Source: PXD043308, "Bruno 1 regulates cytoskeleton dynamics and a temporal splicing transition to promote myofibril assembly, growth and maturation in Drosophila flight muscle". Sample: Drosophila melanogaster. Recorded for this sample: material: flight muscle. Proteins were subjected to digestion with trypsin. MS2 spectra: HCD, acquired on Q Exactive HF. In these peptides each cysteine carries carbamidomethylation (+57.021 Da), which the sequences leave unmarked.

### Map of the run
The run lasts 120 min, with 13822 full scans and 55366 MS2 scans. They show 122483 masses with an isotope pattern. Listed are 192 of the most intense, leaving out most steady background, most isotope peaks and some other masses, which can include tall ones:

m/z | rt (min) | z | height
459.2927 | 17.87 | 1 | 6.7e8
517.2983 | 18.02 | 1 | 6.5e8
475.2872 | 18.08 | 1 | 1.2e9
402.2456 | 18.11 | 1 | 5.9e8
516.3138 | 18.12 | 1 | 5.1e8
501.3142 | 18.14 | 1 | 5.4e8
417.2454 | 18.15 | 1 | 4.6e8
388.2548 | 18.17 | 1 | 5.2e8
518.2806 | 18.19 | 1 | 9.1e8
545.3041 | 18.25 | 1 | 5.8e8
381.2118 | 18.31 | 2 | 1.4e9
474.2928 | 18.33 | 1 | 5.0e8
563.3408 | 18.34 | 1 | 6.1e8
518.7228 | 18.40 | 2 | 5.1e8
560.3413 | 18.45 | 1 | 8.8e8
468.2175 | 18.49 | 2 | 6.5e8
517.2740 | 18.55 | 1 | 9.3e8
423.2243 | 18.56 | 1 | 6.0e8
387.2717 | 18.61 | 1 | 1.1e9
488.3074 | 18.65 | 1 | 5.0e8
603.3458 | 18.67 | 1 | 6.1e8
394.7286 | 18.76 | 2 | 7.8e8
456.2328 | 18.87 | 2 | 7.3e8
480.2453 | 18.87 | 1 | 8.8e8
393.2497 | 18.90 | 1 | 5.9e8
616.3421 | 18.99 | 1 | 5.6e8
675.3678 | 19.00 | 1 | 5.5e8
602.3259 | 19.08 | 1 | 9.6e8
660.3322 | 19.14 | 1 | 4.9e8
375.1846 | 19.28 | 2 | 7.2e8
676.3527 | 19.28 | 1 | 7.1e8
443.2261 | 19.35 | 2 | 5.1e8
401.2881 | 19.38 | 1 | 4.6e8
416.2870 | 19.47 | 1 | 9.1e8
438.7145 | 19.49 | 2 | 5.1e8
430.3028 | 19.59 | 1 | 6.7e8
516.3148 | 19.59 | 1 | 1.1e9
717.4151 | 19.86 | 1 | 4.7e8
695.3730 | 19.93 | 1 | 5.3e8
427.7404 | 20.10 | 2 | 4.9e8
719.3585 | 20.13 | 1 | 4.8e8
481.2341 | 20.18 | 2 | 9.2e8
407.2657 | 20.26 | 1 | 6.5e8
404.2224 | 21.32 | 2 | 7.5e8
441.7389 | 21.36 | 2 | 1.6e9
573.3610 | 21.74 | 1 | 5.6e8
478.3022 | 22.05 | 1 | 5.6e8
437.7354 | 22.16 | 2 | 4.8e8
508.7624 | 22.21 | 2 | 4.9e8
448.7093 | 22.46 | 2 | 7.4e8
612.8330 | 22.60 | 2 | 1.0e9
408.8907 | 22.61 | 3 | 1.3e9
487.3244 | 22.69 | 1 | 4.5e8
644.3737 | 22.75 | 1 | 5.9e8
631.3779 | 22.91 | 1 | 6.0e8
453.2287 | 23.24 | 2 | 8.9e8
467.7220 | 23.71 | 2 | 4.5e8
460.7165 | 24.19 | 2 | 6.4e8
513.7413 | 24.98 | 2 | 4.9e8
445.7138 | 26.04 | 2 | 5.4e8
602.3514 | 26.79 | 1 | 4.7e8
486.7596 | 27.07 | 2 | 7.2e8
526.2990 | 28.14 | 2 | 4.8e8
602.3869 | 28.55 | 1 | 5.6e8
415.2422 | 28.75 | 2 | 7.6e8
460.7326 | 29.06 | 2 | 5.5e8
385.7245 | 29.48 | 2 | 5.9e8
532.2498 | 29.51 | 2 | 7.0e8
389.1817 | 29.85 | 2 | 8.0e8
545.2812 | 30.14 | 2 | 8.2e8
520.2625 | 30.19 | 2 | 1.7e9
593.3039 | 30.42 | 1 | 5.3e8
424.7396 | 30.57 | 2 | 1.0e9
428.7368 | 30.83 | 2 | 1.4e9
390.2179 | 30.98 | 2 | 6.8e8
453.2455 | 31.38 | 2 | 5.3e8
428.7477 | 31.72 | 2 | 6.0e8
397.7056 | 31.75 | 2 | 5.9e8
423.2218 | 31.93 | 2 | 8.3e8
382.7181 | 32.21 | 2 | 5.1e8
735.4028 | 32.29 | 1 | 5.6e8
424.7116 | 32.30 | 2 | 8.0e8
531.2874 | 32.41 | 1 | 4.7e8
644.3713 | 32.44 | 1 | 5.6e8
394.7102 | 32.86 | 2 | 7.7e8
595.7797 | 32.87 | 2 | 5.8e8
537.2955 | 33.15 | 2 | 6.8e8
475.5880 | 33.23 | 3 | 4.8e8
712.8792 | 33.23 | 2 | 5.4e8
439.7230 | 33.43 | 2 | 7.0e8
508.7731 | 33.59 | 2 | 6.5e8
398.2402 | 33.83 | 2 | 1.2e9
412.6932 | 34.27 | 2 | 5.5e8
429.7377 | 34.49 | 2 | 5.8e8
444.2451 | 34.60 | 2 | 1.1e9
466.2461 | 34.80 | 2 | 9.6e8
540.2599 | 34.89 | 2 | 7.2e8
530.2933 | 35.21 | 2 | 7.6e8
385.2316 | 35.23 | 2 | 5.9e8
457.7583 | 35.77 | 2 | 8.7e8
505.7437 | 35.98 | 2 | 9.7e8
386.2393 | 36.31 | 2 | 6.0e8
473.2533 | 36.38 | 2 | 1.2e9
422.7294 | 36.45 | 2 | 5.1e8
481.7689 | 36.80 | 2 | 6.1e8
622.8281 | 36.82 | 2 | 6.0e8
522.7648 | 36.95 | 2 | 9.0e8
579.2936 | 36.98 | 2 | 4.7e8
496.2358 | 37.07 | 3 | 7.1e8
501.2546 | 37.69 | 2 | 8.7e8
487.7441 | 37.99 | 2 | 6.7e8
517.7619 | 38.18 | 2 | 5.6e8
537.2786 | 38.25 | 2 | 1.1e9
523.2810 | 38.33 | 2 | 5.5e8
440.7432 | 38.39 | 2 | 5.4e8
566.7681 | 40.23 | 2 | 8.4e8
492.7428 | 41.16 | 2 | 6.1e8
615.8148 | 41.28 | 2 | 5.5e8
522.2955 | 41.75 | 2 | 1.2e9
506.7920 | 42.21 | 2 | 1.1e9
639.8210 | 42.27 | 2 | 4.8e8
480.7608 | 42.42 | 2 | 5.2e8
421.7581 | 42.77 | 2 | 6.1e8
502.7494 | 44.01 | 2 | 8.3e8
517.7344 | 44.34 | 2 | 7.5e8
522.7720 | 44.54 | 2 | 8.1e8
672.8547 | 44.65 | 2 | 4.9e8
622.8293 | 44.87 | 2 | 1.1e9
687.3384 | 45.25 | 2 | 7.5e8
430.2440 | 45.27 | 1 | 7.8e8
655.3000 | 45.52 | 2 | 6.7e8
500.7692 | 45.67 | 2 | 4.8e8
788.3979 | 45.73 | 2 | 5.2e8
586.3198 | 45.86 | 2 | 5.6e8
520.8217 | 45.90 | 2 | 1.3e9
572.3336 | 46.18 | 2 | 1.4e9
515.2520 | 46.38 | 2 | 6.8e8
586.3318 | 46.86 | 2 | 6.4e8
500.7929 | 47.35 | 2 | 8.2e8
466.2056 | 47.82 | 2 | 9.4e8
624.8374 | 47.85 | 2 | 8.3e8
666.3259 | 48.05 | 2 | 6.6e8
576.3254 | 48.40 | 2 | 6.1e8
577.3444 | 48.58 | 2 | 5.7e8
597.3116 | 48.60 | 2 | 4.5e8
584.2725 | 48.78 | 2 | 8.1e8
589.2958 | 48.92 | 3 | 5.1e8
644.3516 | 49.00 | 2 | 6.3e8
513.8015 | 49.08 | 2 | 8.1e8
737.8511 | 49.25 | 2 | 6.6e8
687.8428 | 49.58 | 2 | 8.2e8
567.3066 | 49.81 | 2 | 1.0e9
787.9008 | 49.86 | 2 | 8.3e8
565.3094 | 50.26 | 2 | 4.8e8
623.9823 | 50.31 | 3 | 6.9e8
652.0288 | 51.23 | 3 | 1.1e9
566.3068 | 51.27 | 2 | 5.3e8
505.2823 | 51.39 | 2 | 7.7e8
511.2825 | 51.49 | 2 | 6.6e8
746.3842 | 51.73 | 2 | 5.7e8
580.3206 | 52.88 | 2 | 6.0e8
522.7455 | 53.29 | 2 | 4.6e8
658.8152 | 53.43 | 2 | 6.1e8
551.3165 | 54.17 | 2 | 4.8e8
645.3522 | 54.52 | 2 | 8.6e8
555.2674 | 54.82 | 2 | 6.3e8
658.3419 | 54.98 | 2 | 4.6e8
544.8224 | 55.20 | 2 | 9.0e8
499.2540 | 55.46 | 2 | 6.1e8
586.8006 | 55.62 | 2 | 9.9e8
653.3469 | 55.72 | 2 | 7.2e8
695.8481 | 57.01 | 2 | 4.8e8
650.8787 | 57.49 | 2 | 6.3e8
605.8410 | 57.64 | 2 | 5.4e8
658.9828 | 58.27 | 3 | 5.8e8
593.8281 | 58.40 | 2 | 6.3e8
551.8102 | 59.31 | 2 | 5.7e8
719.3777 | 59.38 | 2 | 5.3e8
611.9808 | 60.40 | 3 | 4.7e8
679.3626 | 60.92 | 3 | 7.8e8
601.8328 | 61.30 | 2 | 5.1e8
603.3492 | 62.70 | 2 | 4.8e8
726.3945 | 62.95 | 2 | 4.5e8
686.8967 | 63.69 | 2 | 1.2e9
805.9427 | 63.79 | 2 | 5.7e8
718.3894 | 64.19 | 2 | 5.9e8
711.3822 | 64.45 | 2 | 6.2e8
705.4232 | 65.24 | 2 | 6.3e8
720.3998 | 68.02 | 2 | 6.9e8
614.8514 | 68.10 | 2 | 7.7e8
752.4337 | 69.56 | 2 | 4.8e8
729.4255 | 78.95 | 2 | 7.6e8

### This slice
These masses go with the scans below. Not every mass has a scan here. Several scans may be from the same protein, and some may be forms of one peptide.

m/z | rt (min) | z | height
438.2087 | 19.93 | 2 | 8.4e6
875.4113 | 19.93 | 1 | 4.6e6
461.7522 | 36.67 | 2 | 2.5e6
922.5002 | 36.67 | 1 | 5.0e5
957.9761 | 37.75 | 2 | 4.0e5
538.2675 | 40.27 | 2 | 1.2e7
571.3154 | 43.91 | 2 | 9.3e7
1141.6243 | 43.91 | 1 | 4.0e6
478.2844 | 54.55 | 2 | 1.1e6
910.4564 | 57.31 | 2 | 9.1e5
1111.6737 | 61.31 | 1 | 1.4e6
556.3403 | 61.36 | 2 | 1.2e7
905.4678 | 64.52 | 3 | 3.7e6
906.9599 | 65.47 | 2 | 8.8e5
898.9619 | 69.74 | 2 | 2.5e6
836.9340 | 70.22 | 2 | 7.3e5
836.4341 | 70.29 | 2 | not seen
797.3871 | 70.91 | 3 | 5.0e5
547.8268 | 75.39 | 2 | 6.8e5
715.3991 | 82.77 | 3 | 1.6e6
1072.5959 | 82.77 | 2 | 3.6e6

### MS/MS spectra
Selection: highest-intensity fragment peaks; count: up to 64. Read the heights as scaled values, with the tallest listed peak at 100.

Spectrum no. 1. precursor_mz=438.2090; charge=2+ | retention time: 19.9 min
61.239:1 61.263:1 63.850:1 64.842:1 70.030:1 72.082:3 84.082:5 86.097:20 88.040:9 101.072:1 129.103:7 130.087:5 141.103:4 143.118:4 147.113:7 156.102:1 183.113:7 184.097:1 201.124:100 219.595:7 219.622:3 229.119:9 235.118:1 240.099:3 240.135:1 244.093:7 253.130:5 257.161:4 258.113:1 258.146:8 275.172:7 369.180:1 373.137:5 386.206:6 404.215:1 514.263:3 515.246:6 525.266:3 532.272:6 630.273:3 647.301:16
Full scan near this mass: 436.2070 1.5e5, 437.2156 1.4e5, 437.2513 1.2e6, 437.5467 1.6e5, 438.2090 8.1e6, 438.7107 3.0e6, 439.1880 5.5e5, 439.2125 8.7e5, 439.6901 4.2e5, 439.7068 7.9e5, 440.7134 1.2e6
Call: DLDQEQK [98%]
Annotation:
- imm(K-17), 84.082
- imm(L/I), 86.097
- a1, 88.040
- imm(Q), 101.072
- y1-18, 129.103
- y1-17, 130.087
- y1, 147.113
- a2, 201.124
- b2, 229.119
- internal DQ, 244.093
- y2-18, 257.161
- y2-17, 258.146
- y2, 275.172
- internal DQE, 373.137
- y3-18, 386.206
- y3, 404.215
- y4-18, 514.263
- y4-17, 515.246
- y4, 532.272
- y5-17, 630.273
- y5, 647.301

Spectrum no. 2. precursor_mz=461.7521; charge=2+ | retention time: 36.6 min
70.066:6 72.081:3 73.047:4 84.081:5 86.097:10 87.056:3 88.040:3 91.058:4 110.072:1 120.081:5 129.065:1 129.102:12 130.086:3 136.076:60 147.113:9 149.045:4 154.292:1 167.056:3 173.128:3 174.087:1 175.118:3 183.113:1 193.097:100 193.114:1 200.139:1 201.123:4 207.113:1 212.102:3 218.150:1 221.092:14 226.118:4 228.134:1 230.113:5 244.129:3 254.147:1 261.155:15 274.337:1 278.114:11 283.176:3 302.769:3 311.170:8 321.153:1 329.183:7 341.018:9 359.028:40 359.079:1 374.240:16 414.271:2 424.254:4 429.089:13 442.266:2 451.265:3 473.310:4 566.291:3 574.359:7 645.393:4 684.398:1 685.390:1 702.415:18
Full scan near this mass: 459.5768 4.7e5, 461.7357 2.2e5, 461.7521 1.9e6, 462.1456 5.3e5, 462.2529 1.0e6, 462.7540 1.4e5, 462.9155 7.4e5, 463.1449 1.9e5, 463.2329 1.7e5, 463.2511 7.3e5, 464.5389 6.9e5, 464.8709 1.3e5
Call: GYGATVLNK [99%]
Annotation:
- imm(V), 72.081
- imm(K-17), 84.081
- imm(L/I), 86.097
- imm(N), 87.056
- internal GA, 129.065
- y1-18, 129.102
- y1-17, 130.086
- imm(Y), 136.076
- y1, 147.113
- internal TV-28, 173.128
- internal TV-18, 183.113
- a2, 193.097
- internal LN-28, 200.139
- internal TV, 201.123
- internal GAT-18, 212.102
- b2, 221.092
- internal LN, 228.134
- internal GAT, 230.113
- y2-17, 244.129
- y2, 261.155
- b3, 278.114
- internal GATV, 329.183
- y3, 374.240
- y4, 473.310
- y5, 574.359
- y6, 645.393
- y7-18, 684.398
- y7-17, 685.390
- y7, 702.415

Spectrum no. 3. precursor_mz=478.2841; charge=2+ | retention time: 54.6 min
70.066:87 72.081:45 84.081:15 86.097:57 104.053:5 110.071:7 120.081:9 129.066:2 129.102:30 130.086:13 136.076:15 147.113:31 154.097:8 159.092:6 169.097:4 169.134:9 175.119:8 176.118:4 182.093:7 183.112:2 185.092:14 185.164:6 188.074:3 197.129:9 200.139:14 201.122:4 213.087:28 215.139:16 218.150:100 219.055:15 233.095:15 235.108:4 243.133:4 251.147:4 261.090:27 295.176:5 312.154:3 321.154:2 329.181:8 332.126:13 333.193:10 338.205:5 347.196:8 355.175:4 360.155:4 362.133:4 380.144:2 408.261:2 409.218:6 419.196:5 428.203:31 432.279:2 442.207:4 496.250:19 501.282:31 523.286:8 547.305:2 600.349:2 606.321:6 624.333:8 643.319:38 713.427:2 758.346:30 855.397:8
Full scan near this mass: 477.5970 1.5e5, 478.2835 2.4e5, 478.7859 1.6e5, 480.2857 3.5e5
Call: EILVPAWK [98%]
Annotation:
- imm(P), 70.066
- imm(V), 72.081
- imm(K-17), 84.081
- imm(L/I), 86.097
- y1-18, 129.102
- y1-17, 130.086
- y1, 147.113
- imm(W), 159.092
- a2, 215.139
- b2, 243.133
- y4^2+, 251.147
- y2, 333.193
- b3-18, 338.205
- internal PAW, 355.175
- y4, 501.282
- y5, 600.349
- y6, 713.427

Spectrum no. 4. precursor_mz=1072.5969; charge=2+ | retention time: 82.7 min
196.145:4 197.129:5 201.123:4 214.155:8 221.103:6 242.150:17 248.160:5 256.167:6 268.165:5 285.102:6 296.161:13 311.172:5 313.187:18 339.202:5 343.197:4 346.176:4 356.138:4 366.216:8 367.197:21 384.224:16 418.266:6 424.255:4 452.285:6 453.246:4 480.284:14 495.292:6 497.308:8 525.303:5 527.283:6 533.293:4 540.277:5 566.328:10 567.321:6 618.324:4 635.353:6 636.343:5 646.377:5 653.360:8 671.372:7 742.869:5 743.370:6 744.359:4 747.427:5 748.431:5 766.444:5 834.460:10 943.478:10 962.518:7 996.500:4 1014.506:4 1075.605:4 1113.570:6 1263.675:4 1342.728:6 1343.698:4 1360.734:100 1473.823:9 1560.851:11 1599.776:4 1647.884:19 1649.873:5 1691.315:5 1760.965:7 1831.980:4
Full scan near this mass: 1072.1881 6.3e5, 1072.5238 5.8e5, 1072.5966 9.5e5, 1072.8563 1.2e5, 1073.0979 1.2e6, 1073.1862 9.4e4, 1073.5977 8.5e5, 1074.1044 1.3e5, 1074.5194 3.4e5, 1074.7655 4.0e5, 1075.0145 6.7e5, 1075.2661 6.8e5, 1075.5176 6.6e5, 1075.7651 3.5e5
Call: QLAALSSLPSTIQSTLDAVTK [99%]
Annotation:
- internal LS, 201.123
- a2, 214.155
- b2, 242.150
- y2, 248.160
- internal LAA, 256.167
- b3-17, 296.161
- b3, 313.187
- internal TIQ, 343.197
- b4-18, 366.216
- b4-17, 367.197
- b4, 384.224
- y4, 418.266
- b5-17, 480.284
- b5, 497.308
- internal PSTIQ, 527.283
- y5, 533.293
- b6-18, 566.328
- y6, 646.377
- b7-18, 653.360
- b7, 671.372
- y7, 747.427
- b8-18, 766.444
- y8, 834.460
- y9, 962.518
- y10, 1075.605
- y12, 1263.675
- y13-18, 1342.728
- y13-17, 1343.698
- y13, 1360.734
- y14, 1473.823
- y15, 1560.851
- y16, 1647.884
- y17, 1760.965

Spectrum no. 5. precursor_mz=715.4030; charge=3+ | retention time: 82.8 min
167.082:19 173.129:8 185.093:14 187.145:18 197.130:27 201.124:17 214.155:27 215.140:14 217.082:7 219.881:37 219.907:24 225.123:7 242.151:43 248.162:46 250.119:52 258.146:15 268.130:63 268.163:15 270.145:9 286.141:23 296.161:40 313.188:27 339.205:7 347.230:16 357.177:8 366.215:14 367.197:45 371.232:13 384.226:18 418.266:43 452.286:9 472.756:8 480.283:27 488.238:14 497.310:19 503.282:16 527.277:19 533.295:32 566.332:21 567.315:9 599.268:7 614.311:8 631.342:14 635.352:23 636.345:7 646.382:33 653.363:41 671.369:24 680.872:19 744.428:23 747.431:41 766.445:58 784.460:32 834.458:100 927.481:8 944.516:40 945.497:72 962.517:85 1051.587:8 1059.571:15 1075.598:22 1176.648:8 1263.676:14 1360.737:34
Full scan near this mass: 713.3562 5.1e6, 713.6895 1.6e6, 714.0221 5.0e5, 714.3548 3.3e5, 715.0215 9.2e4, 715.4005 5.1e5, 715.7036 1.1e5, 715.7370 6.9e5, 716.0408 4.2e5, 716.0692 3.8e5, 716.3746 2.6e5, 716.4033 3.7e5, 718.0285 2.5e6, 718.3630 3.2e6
The same neutral mass as scan 4, in a different charge state and at about the same time. Recurring here: that scan's y5, y6, y7, y8, y9, y10, y12 and y13.
Call: QLAALSSLPSTIQSTLDAVTK [90%]
Annotation:
- internal PS-18, 167.082
- internal PS, 185.093
- internal TI-28, 187.145
- internal TI-18, 197.130
- y4-17^2+, 201.124
- a2, 214.155
- internal TI, 215.140
- b2-17, 225.123
- b2, 242.151
- y2, 248.162
- y5-18^2+, 258.146
- internal PST-18, 268.130
- internal PST, 286.141
- b3-17, 296.161
- b3, 313.188
- y3, 347.230
- b4-18, 366.215
- b4-17, 367.197
- b4, 384.226
- y4, 418.266
- y9-18^2+, 472.756
- b5-17, 480.283
- b5, 497.310
- y5, 533.295
- b6-18, 566.332
- b6-17, 567.315
- y6, 646.382
- b7-18, 653.363
- b7, 671.369
- y13^2+, 680.872
- y7, 747.431
- b8-18, 766.445
- b8, 784.460
- y8, 834.458
- y9-18, 944.516
- y9-17, 945.497
- y9, 962.517
- b11-18, 1051.587
- y10, 1075.598
- y11, 1176.648
- y12, 1263.676
- y13, 1360.737

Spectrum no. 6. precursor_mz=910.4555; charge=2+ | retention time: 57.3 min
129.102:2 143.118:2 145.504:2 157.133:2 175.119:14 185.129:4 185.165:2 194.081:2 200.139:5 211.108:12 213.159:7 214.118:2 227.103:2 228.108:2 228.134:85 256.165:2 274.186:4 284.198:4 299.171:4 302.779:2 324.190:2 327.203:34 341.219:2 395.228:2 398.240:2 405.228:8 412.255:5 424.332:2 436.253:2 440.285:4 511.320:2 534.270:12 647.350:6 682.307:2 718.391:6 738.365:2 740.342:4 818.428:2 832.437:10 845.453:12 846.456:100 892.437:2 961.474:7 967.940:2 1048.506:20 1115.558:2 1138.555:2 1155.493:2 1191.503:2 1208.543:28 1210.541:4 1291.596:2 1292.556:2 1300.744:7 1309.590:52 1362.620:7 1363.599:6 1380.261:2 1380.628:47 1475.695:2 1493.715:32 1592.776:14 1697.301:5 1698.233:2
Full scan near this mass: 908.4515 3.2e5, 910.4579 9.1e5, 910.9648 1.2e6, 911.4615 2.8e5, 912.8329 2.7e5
Call: VQVLATCSENAIEMVR [99%]
Annotation:
- internal LA-28, 157.133
- y1, 175.119
- internal LA, 185.129
- internal VL-28, 185.165
- a2, 200.139
- b2-17, 211.108
- internal VL, 213.159
- b2, 228.134
- y2, 274.186
- internal VLA, 284.198
- internal NAI, 299.171
- b3, 327.203
- internal QVL, 341.219
- y3, 405.228
- internal QVLA, 412.255
- b4, 440.285
- b5, 511.320
- y4, 534.270
- y5, 647.350
- y12-17^2+, 682.307
- y6, 718.391
- y7, 832.437
- y8, 961.474
- y9, 1048.506
- y10-17, 1191.503
- y10, 1208.543
- y11-18, 1291.596
- y11-17, 1292.556
- y11, 1309.590
- y12-18, 1362.620
- y12-17, 1363.599
- y12, 1380.628
- y13-18, 1475.695
- y13, 1493.715
- y14, 1592.776

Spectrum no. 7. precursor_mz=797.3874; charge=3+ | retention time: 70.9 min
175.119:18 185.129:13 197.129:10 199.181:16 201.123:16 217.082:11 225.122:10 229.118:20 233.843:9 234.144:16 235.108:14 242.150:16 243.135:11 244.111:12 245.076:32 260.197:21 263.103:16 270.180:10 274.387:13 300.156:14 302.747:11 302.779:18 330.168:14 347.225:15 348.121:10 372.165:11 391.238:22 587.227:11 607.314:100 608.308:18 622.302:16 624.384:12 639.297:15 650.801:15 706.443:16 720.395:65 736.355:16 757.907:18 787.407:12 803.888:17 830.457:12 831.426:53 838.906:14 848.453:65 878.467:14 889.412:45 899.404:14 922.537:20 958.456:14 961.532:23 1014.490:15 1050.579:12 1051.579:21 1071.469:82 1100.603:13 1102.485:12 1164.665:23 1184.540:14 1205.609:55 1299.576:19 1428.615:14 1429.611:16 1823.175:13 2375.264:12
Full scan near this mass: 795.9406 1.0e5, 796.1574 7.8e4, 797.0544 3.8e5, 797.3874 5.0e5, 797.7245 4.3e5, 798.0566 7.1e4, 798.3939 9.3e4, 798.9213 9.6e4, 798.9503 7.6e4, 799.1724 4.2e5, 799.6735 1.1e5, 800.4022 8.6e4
Call: GWQLHNYGDIDELQLSEMLK with an M+1 precursor [99%]
Annotation:
- internal LS, 201.123
- internal SE, 217.082
- internal EL-18, 225.122
- internal DI, 229.118
- internal QL, 242.150
- internal EL, 243.135
- b2, 244.111
- internal DE, 245.076
- y2, 260.197
- internal LSE, 330.168
- internal SEM, 348.121
- b3, 372.165
- y3, 391.238
- y5, 607.314
- b5, 622.302
- y6, 720.395
- b6, 736.355
- y7-18, 830.457
- y7-17, 831.426
- y7, 848.453
- b7, 899.404
- y8, 961.532
- b9, 1071.469
- b10, 1184.540
- y10, 1205.609
- b11, 1299.576
- b12, 1428.615
- b12 isotope, 1429.611

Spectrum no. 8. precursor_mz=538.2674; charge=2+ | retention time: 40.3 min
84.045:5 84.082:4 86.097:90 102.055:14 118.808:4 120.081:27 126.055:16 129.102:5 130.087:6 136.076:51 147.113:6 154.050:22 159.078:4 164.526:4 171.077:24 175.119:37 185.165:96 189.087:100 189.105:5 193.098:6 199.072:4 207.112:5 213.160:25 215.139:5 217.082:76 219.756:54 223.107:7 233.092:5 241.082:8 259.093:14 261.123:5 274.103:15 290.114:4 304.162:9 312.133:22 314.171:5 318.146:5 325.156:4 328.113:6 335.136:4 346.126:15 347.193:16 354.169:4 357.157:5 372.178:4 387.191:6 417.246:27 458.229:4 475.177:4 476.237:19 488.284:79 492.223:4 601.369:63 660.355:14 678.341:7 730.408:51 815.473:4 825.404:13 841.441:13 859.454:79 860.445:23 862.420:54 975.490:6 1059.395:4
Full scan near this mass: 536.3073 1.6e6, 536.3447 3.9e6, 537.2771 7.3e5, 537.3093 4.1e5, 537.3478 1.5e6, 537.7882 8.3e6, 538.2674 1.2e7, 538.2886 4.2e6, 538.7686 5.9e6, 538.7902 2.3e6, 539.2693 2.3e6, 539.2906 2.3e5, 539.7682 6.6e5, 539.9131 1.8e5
Call: SEEELALER [99%]
Annotation:
- imm(E-18), 84.045
- imm(L/I), 86.097
- imm(E), 102.055
- y1, 175.119
- a2, 189.087
- b2-18, 199.072
- b2, 217.082
- internal EE-18, 241.082
- internal EE, 259.093
- y2, 304.162
- internal ELA, 314.171
- b3-18, 328.113
- b3, 346.126
- internal EEL-18, 354.169
- internal EEL, 372.178
- y3, 417.246
- y4, 488.284
- y5, 601.369
- y6, 730.408
- y7-18, 841.441
- y7, 859.454
Further peaks fit a co-eluting peptide: VLSDAIEAEK [z=2] - y1 147.113, b2 213.160, y3 347.193, y4 476.237, y6 660.355, y8 862.420

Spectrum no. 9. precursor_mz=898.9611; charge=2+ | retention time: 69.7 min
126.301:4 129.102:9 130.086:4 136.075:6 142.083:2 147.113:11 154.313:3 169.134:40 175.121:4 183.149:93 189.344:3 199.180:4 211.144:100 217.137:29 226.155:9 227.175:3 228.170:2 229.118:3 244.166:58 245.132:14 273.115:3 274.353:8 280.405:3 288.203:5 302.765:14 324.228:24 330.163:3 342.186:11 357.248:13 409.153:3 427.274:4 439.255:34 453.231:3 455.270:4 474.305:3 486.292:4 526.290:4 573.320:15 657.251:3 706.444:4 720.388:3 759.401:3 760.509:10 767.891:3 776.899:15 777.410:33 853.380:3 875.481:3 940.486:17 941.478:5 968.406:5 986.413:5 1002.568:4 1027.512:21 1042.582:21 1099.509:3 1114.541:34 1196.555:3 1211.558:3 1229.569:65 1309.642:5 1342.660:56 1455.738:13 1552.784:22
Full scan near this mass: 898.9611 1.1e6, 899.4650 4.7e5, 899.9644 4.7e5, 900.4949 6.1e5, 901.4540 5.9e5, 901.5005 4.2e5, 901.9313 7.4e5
Call: LMPLIDSSYGFSELPK [99%]
Annotation:
- y1-18, 129.102
- y1-17, 130.086
- imm(Y), 136.075
- y1, 147.113
- internal PL-28, 183.149
- internal LI-28, 199.180
- internal PL, 211.144
- a2, 217.137
- y2-18, 226.155
- internal LI, 227.175
- internal ID, 229.118
- y2, 244.166
- b2, 245.132
- internal PLI, 324.228
- b3, 342.186
- y3, 357.248
- a4, 427.274
- internal PLID, 439.255
- b4, 455.270
- y4, 486.292
- internal PLIDS, 526.290
- y5, 573.320
- y6, 720.388
- y7-18, 759.401
- y14-18^2+, 767.891
- y14^2+, 776.899
- y7, 777.410
- y8, 940.486
- y9, 1027.512
- y10, 1114.541
- y11-18, 1211.558
- y11, 1229.569
- y12, 1342.660
- y13, 1455.738
- y14, 1552.784

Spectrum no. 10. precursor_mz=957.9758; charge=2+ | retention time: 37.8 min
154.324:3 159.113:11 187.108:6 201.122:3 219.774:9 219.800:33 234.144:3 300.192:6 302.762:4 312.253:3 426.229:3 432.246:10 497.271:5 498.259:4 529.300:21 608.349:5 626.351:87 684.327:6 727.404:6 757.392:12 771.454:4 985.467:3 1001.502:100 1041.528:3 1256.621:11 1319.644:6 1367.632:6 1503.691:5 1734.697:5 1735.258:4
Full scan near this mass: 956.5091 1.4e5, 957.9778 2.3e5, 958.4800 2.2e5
Call: SVLSGSQTNDQATPPPTSK [99%]
Annotation:
- a2, 159.113
- b2, 187.108
- internal LS, 201.122
- y2, 234.144
- b3, 300.192
- b5-18, 426.229
- y4, 432.246
- y5, 529.300
- y6-18, 608.349
- y6, 626.351
- y13-17^2+, 684.327
- y7, 727.404
- y10, 1041.528
- y12, 1256.621
- y13-17, 1367.632

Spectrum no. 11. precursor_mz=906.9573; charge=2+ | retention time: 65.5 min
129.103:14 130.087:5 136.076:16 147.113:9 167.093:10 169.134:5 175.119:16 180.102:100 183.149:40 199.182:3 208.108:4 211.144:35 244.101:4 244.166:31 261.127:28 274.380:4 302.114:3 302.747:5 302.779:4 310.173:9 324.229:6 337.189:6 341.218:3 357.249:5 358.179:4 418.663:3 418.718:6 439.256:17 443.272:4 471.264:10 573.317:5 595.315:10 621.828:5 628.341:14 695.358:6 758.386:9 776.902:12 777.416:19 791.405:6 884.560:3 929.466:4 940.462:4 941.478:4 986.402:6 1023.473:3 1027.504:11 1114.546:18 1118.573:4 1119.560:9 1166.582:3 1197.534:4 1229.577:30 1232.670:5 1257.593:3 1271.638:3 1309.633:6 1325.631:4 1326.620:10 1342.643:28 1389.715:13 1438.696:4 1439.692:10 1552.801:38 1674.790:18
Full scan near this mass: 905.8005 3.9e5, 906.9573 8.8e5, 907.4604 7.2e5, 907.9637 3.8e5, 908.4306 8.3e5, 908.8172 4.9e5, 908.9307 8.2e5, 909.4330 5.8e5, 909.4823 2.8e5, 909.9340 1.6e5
Relative to scan 9, this peptide measures about 15.99 Da heavier. Recurring here: scan 9's y5, y7, y9, y10, y11, y12, y14 and y14^2+. Moved by the same mass: that scan's b2 to 261.127, b3 to 358.179, b4 to 471.264.
Call: LM(+15.99)PLIDSSYGFSELPK [99%]
Annotation:
- y1-18, 129.103
- y1-17, 130.087
- imm(Y), 136.076
- y1, 147.113
- y2, 244.166
- b2, 261.127
- internal PLI, 324.229
- y3, 357.249
- b3, 358.179
- internal PLID, 439.256
- a4, 443.272
- b4, 471.264
- y5, 573.317
- y14^2+, 776.902
- y7, 777.416
- y9, 1027.504
- y10, 1114.546
- y11, 1229.577
- b12-18, 1309.633
- y12-17, 1325.631
- y12, 1342.643
- y13-17, 1438.696
- y14, 1552.801

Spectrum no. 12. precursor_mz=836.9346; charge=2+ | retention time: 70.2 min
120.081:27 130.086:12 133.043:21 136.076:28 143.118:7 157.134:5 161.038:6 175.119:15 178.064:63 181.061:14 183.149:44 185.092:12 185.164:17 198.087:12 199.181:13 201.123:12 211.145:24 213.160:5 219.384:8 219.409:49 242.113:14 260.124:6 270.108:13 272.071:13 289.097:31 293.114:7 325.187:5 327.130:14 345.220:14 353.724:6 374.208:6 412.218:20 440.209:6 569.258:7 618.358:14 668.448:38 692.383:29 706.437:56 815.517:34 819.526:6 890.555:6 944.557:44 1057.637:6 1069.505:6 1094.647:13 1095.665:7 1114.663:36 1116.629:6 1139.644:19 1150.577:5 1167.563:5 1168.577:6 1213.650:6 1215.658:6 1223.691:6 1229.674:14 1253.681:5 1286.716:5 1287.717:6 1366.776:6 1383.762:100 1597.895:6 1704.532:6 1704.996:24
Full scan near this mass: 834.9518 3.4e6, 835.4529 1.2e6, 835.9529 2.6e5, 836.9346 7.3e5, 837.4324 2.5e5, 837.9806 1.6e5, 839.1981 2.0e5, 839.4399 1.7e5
Call: CQPGDGIEFPLILGR with an M+1 precursor [99%]
Annotation:
- imm(F), 120.081
- a1, 133.043
- y1, 175.119
- internal PGD, 270.108
- b2-17, 272.071
- b2, 289.097
- internal PGDG, 327.130
- y3, 345.220
- internal PGDGIE, 569.258
- y6, 668.448
- y13^2+, 692.383
- y7, 815.517
- y8, 944.557
- y9, 1057.637
- y10, 1114.663
- y11, 1229.674
- y12, 1286.716
- y12 isotope, 1287.717
- y13, 1383.762

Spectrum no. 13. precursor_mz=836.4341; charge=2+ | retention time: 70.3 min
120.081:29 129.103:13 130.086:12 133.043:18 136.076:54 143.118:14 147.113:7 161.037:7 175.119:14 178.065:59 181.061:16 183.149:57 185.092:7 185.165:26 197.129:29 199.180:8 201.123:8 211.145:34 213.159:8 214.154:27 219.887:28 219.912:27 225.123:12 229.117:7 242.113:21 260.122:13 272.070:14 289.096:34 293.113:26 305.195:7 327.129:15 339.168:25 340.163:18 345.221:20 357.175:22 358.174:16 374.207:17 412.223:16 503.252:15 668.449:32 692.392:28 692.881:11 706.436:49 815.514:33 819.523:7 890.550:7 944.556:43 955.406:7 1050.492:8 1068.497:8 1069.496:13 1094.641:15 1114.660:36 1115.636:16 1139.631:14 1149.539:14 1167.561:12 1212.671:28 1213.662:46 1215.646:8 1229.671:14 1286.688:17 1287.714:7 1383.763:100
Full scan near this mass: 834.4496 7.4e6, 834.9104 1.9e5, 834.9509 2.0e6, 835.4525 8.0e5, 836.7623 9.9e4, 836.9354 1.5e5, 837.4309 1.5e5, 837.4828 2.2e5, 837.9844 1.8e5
Call: CQPGDGIEFPLILGR [99%]
Annotation:
- imm(F), 120.081
- a1, 133.043
- y1, 175.119
- b2-17, 272.070
- b2, 289.096
- internal PGDG, 327.129
- y3, 345.221
- y6, 668.449
- y7, 815.514
- y8, 944.556
- y10, 1114.660
- y11-17, 1212.671
- y13, 1383.763

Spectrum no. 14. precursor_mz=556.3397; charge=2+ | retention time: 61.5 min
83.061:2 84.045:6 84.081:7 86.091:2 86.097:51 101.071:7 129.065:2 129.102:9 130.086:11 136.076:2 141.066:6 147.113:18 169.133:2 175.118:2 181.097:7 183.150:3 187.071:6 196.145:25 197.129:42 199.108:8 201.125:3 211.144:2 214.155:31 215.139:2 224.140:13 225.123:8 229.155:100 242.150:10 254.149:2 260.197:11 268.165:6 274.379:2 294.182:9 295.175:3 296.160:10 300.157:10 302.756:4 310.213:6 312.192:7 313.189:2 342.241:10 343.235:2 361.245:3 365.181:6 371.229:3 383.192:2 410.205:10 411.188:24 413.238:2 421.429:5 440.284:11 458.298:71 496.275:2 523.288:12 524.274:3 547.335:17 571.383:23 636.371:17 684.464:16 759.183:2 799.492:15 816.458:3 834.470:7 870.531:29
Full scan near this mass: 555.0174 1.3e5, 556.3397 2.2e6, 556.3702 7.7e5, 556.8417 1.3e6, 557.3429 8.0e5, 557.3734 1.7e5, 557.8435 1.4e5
Call: QLADLLPTIK [99%]
Annotation:
- imm(Q-17), 84.045
- imm(K-17), 84.081
- imm(L/I), 86.097
- a1, 101.071
- y1-18, 129.102
- y1-17, 130.086
- y1, 147.113
- internal PT-18, 181.097
- internal LP-28, 183.150
- internal AD, 187.071
- internal TI-18, 197.129
- internal PT, 199.108
- internal LP, 211.144
- a2, 214.155
- internal TI, 215.139
- b2-18, 224.140
- b2-17, 225.123
- b2, 242.150
- y2, 260.197
- internal LPT-18, 294.182
- b3-18, 295.175
- b3-17, 296.160
- internal LAD, 300.157
- internal LPT, 312.192
- b3, 313.189
- y3-18, 343.235
- y3, 361.245
- b4-18, 410.205
- b4-17, 411.188
- internal LADL, 413.238
- y4-18, 440.284
- y4, 458.298
- b5-18, 523.288
- b5-17, 524.274
- prec-18^2+, 547.335
- y5, 571.383
- b6-18, 636.371
- y6, 684.464
- y7, 799.492
- b8-18, 834.470
- y8, 870.531

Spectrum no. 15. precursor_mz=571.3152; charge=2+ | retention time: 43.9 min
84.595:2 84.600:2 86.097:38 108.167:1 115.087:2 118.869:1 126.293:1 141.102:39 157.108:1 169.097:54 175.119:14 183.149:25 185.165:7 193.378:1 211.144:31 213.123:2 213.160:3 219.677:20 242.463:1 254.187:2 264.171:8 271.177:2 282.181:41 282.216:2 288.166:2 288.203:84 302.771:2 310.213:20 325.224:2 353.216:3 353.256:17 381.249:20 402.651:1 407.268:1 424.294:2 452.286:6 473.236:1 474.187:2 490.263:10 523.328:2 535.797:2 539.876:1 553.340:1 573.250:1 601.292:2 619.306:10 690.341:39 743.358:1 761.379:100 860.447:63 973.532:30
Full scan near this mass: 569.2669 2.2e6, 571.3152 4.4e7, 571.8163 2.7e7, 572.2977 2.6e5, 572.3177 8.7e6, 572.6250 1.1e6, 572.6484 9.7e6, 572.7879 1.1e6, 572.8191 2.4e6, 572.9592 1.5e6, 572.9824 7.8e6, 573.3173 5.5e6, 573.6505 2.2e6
Call: APLVAAESDIR [99%]
Annotation:
- imm(L/I), 86.097
- a2, 141.102
- y1-18, 157.108
- b2, 169.097
- y1, 175.119
- internal PL-28, 183.149
- internal LV-28, 185.165
- internal PL, 211.144
- internal LV, 213.160
- a3, 254.187
- b3-18, 264.171
- y2-17, 271.177
- b3, 282.181
- y2, 288.203
- internal PLV, 310.213
- a4, 353.256
- b4, 381.249
- a5, 424.294
- b5, 452.286
- y4-17, 473.236
- y4, 490.263
- b6, 523.328
- y10^2+, 535.797
- y5-18, 601.292
- y5, 619.306
- y6, 690.341
- y7, 761.379
- y8, 860.447
- y9, 973.532

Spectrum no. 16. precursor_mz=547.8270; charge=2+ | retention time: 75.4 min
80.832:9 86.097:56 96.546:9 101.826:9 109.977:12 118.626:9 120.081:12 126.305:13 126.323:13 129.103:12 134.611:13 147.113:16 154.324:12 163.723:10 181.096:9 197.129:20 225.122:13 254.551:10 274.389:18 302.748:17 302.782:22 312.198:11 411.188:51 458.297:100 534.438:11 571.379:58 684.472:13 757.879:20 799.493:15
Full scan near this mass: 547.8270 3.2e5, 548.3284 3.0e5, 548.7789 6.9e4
Against scan 14, the neutral mass is about 17.03 Da lighter. The peaks in common include that scan's y1, y4, y5, y6 and y7. Moved by the same mass: scan 14's b2 to 225.122.
Call: (-17.03)-QLADLLPTIK [99%]
Annotation:
- imm(L/I), 86.097
- y1-18, 129.103
- y1, 147.113
- a2, 197.129
- b2, 225.122
- b4, 411.188
- y4, 458.297
- y5, 571.379
- y6, 684.472
- y7, 799.493

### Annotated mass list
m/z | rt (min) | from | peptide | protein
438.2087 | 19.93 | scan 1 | DLDQEQK | Zasp67
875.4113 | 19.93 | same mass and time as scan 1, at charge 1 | DLDQEQK | Zasp67
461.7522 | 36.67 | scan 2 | GYGATVLNK | Rtn4ip1
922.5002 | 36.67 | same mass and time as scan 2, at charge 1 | GYGATVLNK | Rtn4ip1
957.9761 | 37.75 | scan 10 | SVLSGSQTNDQATPPPTSK | Rtn4ip1
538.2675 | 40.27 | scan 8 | SEEELALER | Zasp67
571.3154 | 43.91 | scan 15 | APLVAAESDIR | Zasp67
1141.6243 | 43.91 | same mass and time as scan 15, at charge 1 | APLVAAESDIR | Zasp67
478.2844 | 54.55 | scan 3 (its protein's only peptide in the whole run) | EILVPAWK | IP17715p (A1ZAJ7) (rests on one peptide)
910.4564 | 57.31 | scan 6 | VQVLATCSENAIEMVR | Rtn4ip1
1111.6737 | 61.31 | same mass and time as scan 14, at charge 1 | QLADLLPTIK | Zasp67
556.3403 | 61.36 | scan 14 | QLADLLPTIK | Zasp67
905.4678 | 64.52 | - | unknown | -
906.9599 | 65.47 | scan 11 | LM(+15.99)PLIDSSYGFSELPK | Rtn4ip1
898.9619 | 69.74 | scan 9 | LMPLIDSSYGFSELPK | Rtn4ip1
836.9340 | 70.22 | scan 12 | CQPGDGIEFPLILGR with an M+1 precursor | Rtn4ip1
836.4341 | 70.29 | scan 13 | CQPGDGIEFPLILGR | Rtn4ip1
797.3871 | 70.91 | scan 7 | GWQLHNYGDIDELQLSEMLK with an M+1 precursor | Rtn4ip1
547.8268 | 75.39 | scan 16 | (-17.03)-QLADLLPTIK | Zasp67
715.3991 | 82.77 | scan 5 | QLAALSSLPSTIQSTLDAVTK | Zasp67
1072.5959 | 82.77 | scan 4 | QLAALSSLPSTIQSTLDAVTK | Zasp67

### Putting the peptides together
- Scans 1, 4, 5, 8, 14, 15 and 16: 5 peptides of Z band alternatively spliced PDZ-motif protein 67, isoform G (Zasp67, Q9VT49). These scans cover residues 439-447, 455-485, 576-582 and 715-725 of its 730 residues.
- Scans 2, 6, 7, 9, 10, 11, 12 and 13: 6 peptides of NAD(P)H oxidoreductase RTN4IP1, mitochondrial (Rtn4ip1, Q8IPZ3). These scans cover residues 29-47, 54-73, 102-110, 113-127, 244-259 and 374-389 of its 413 residues.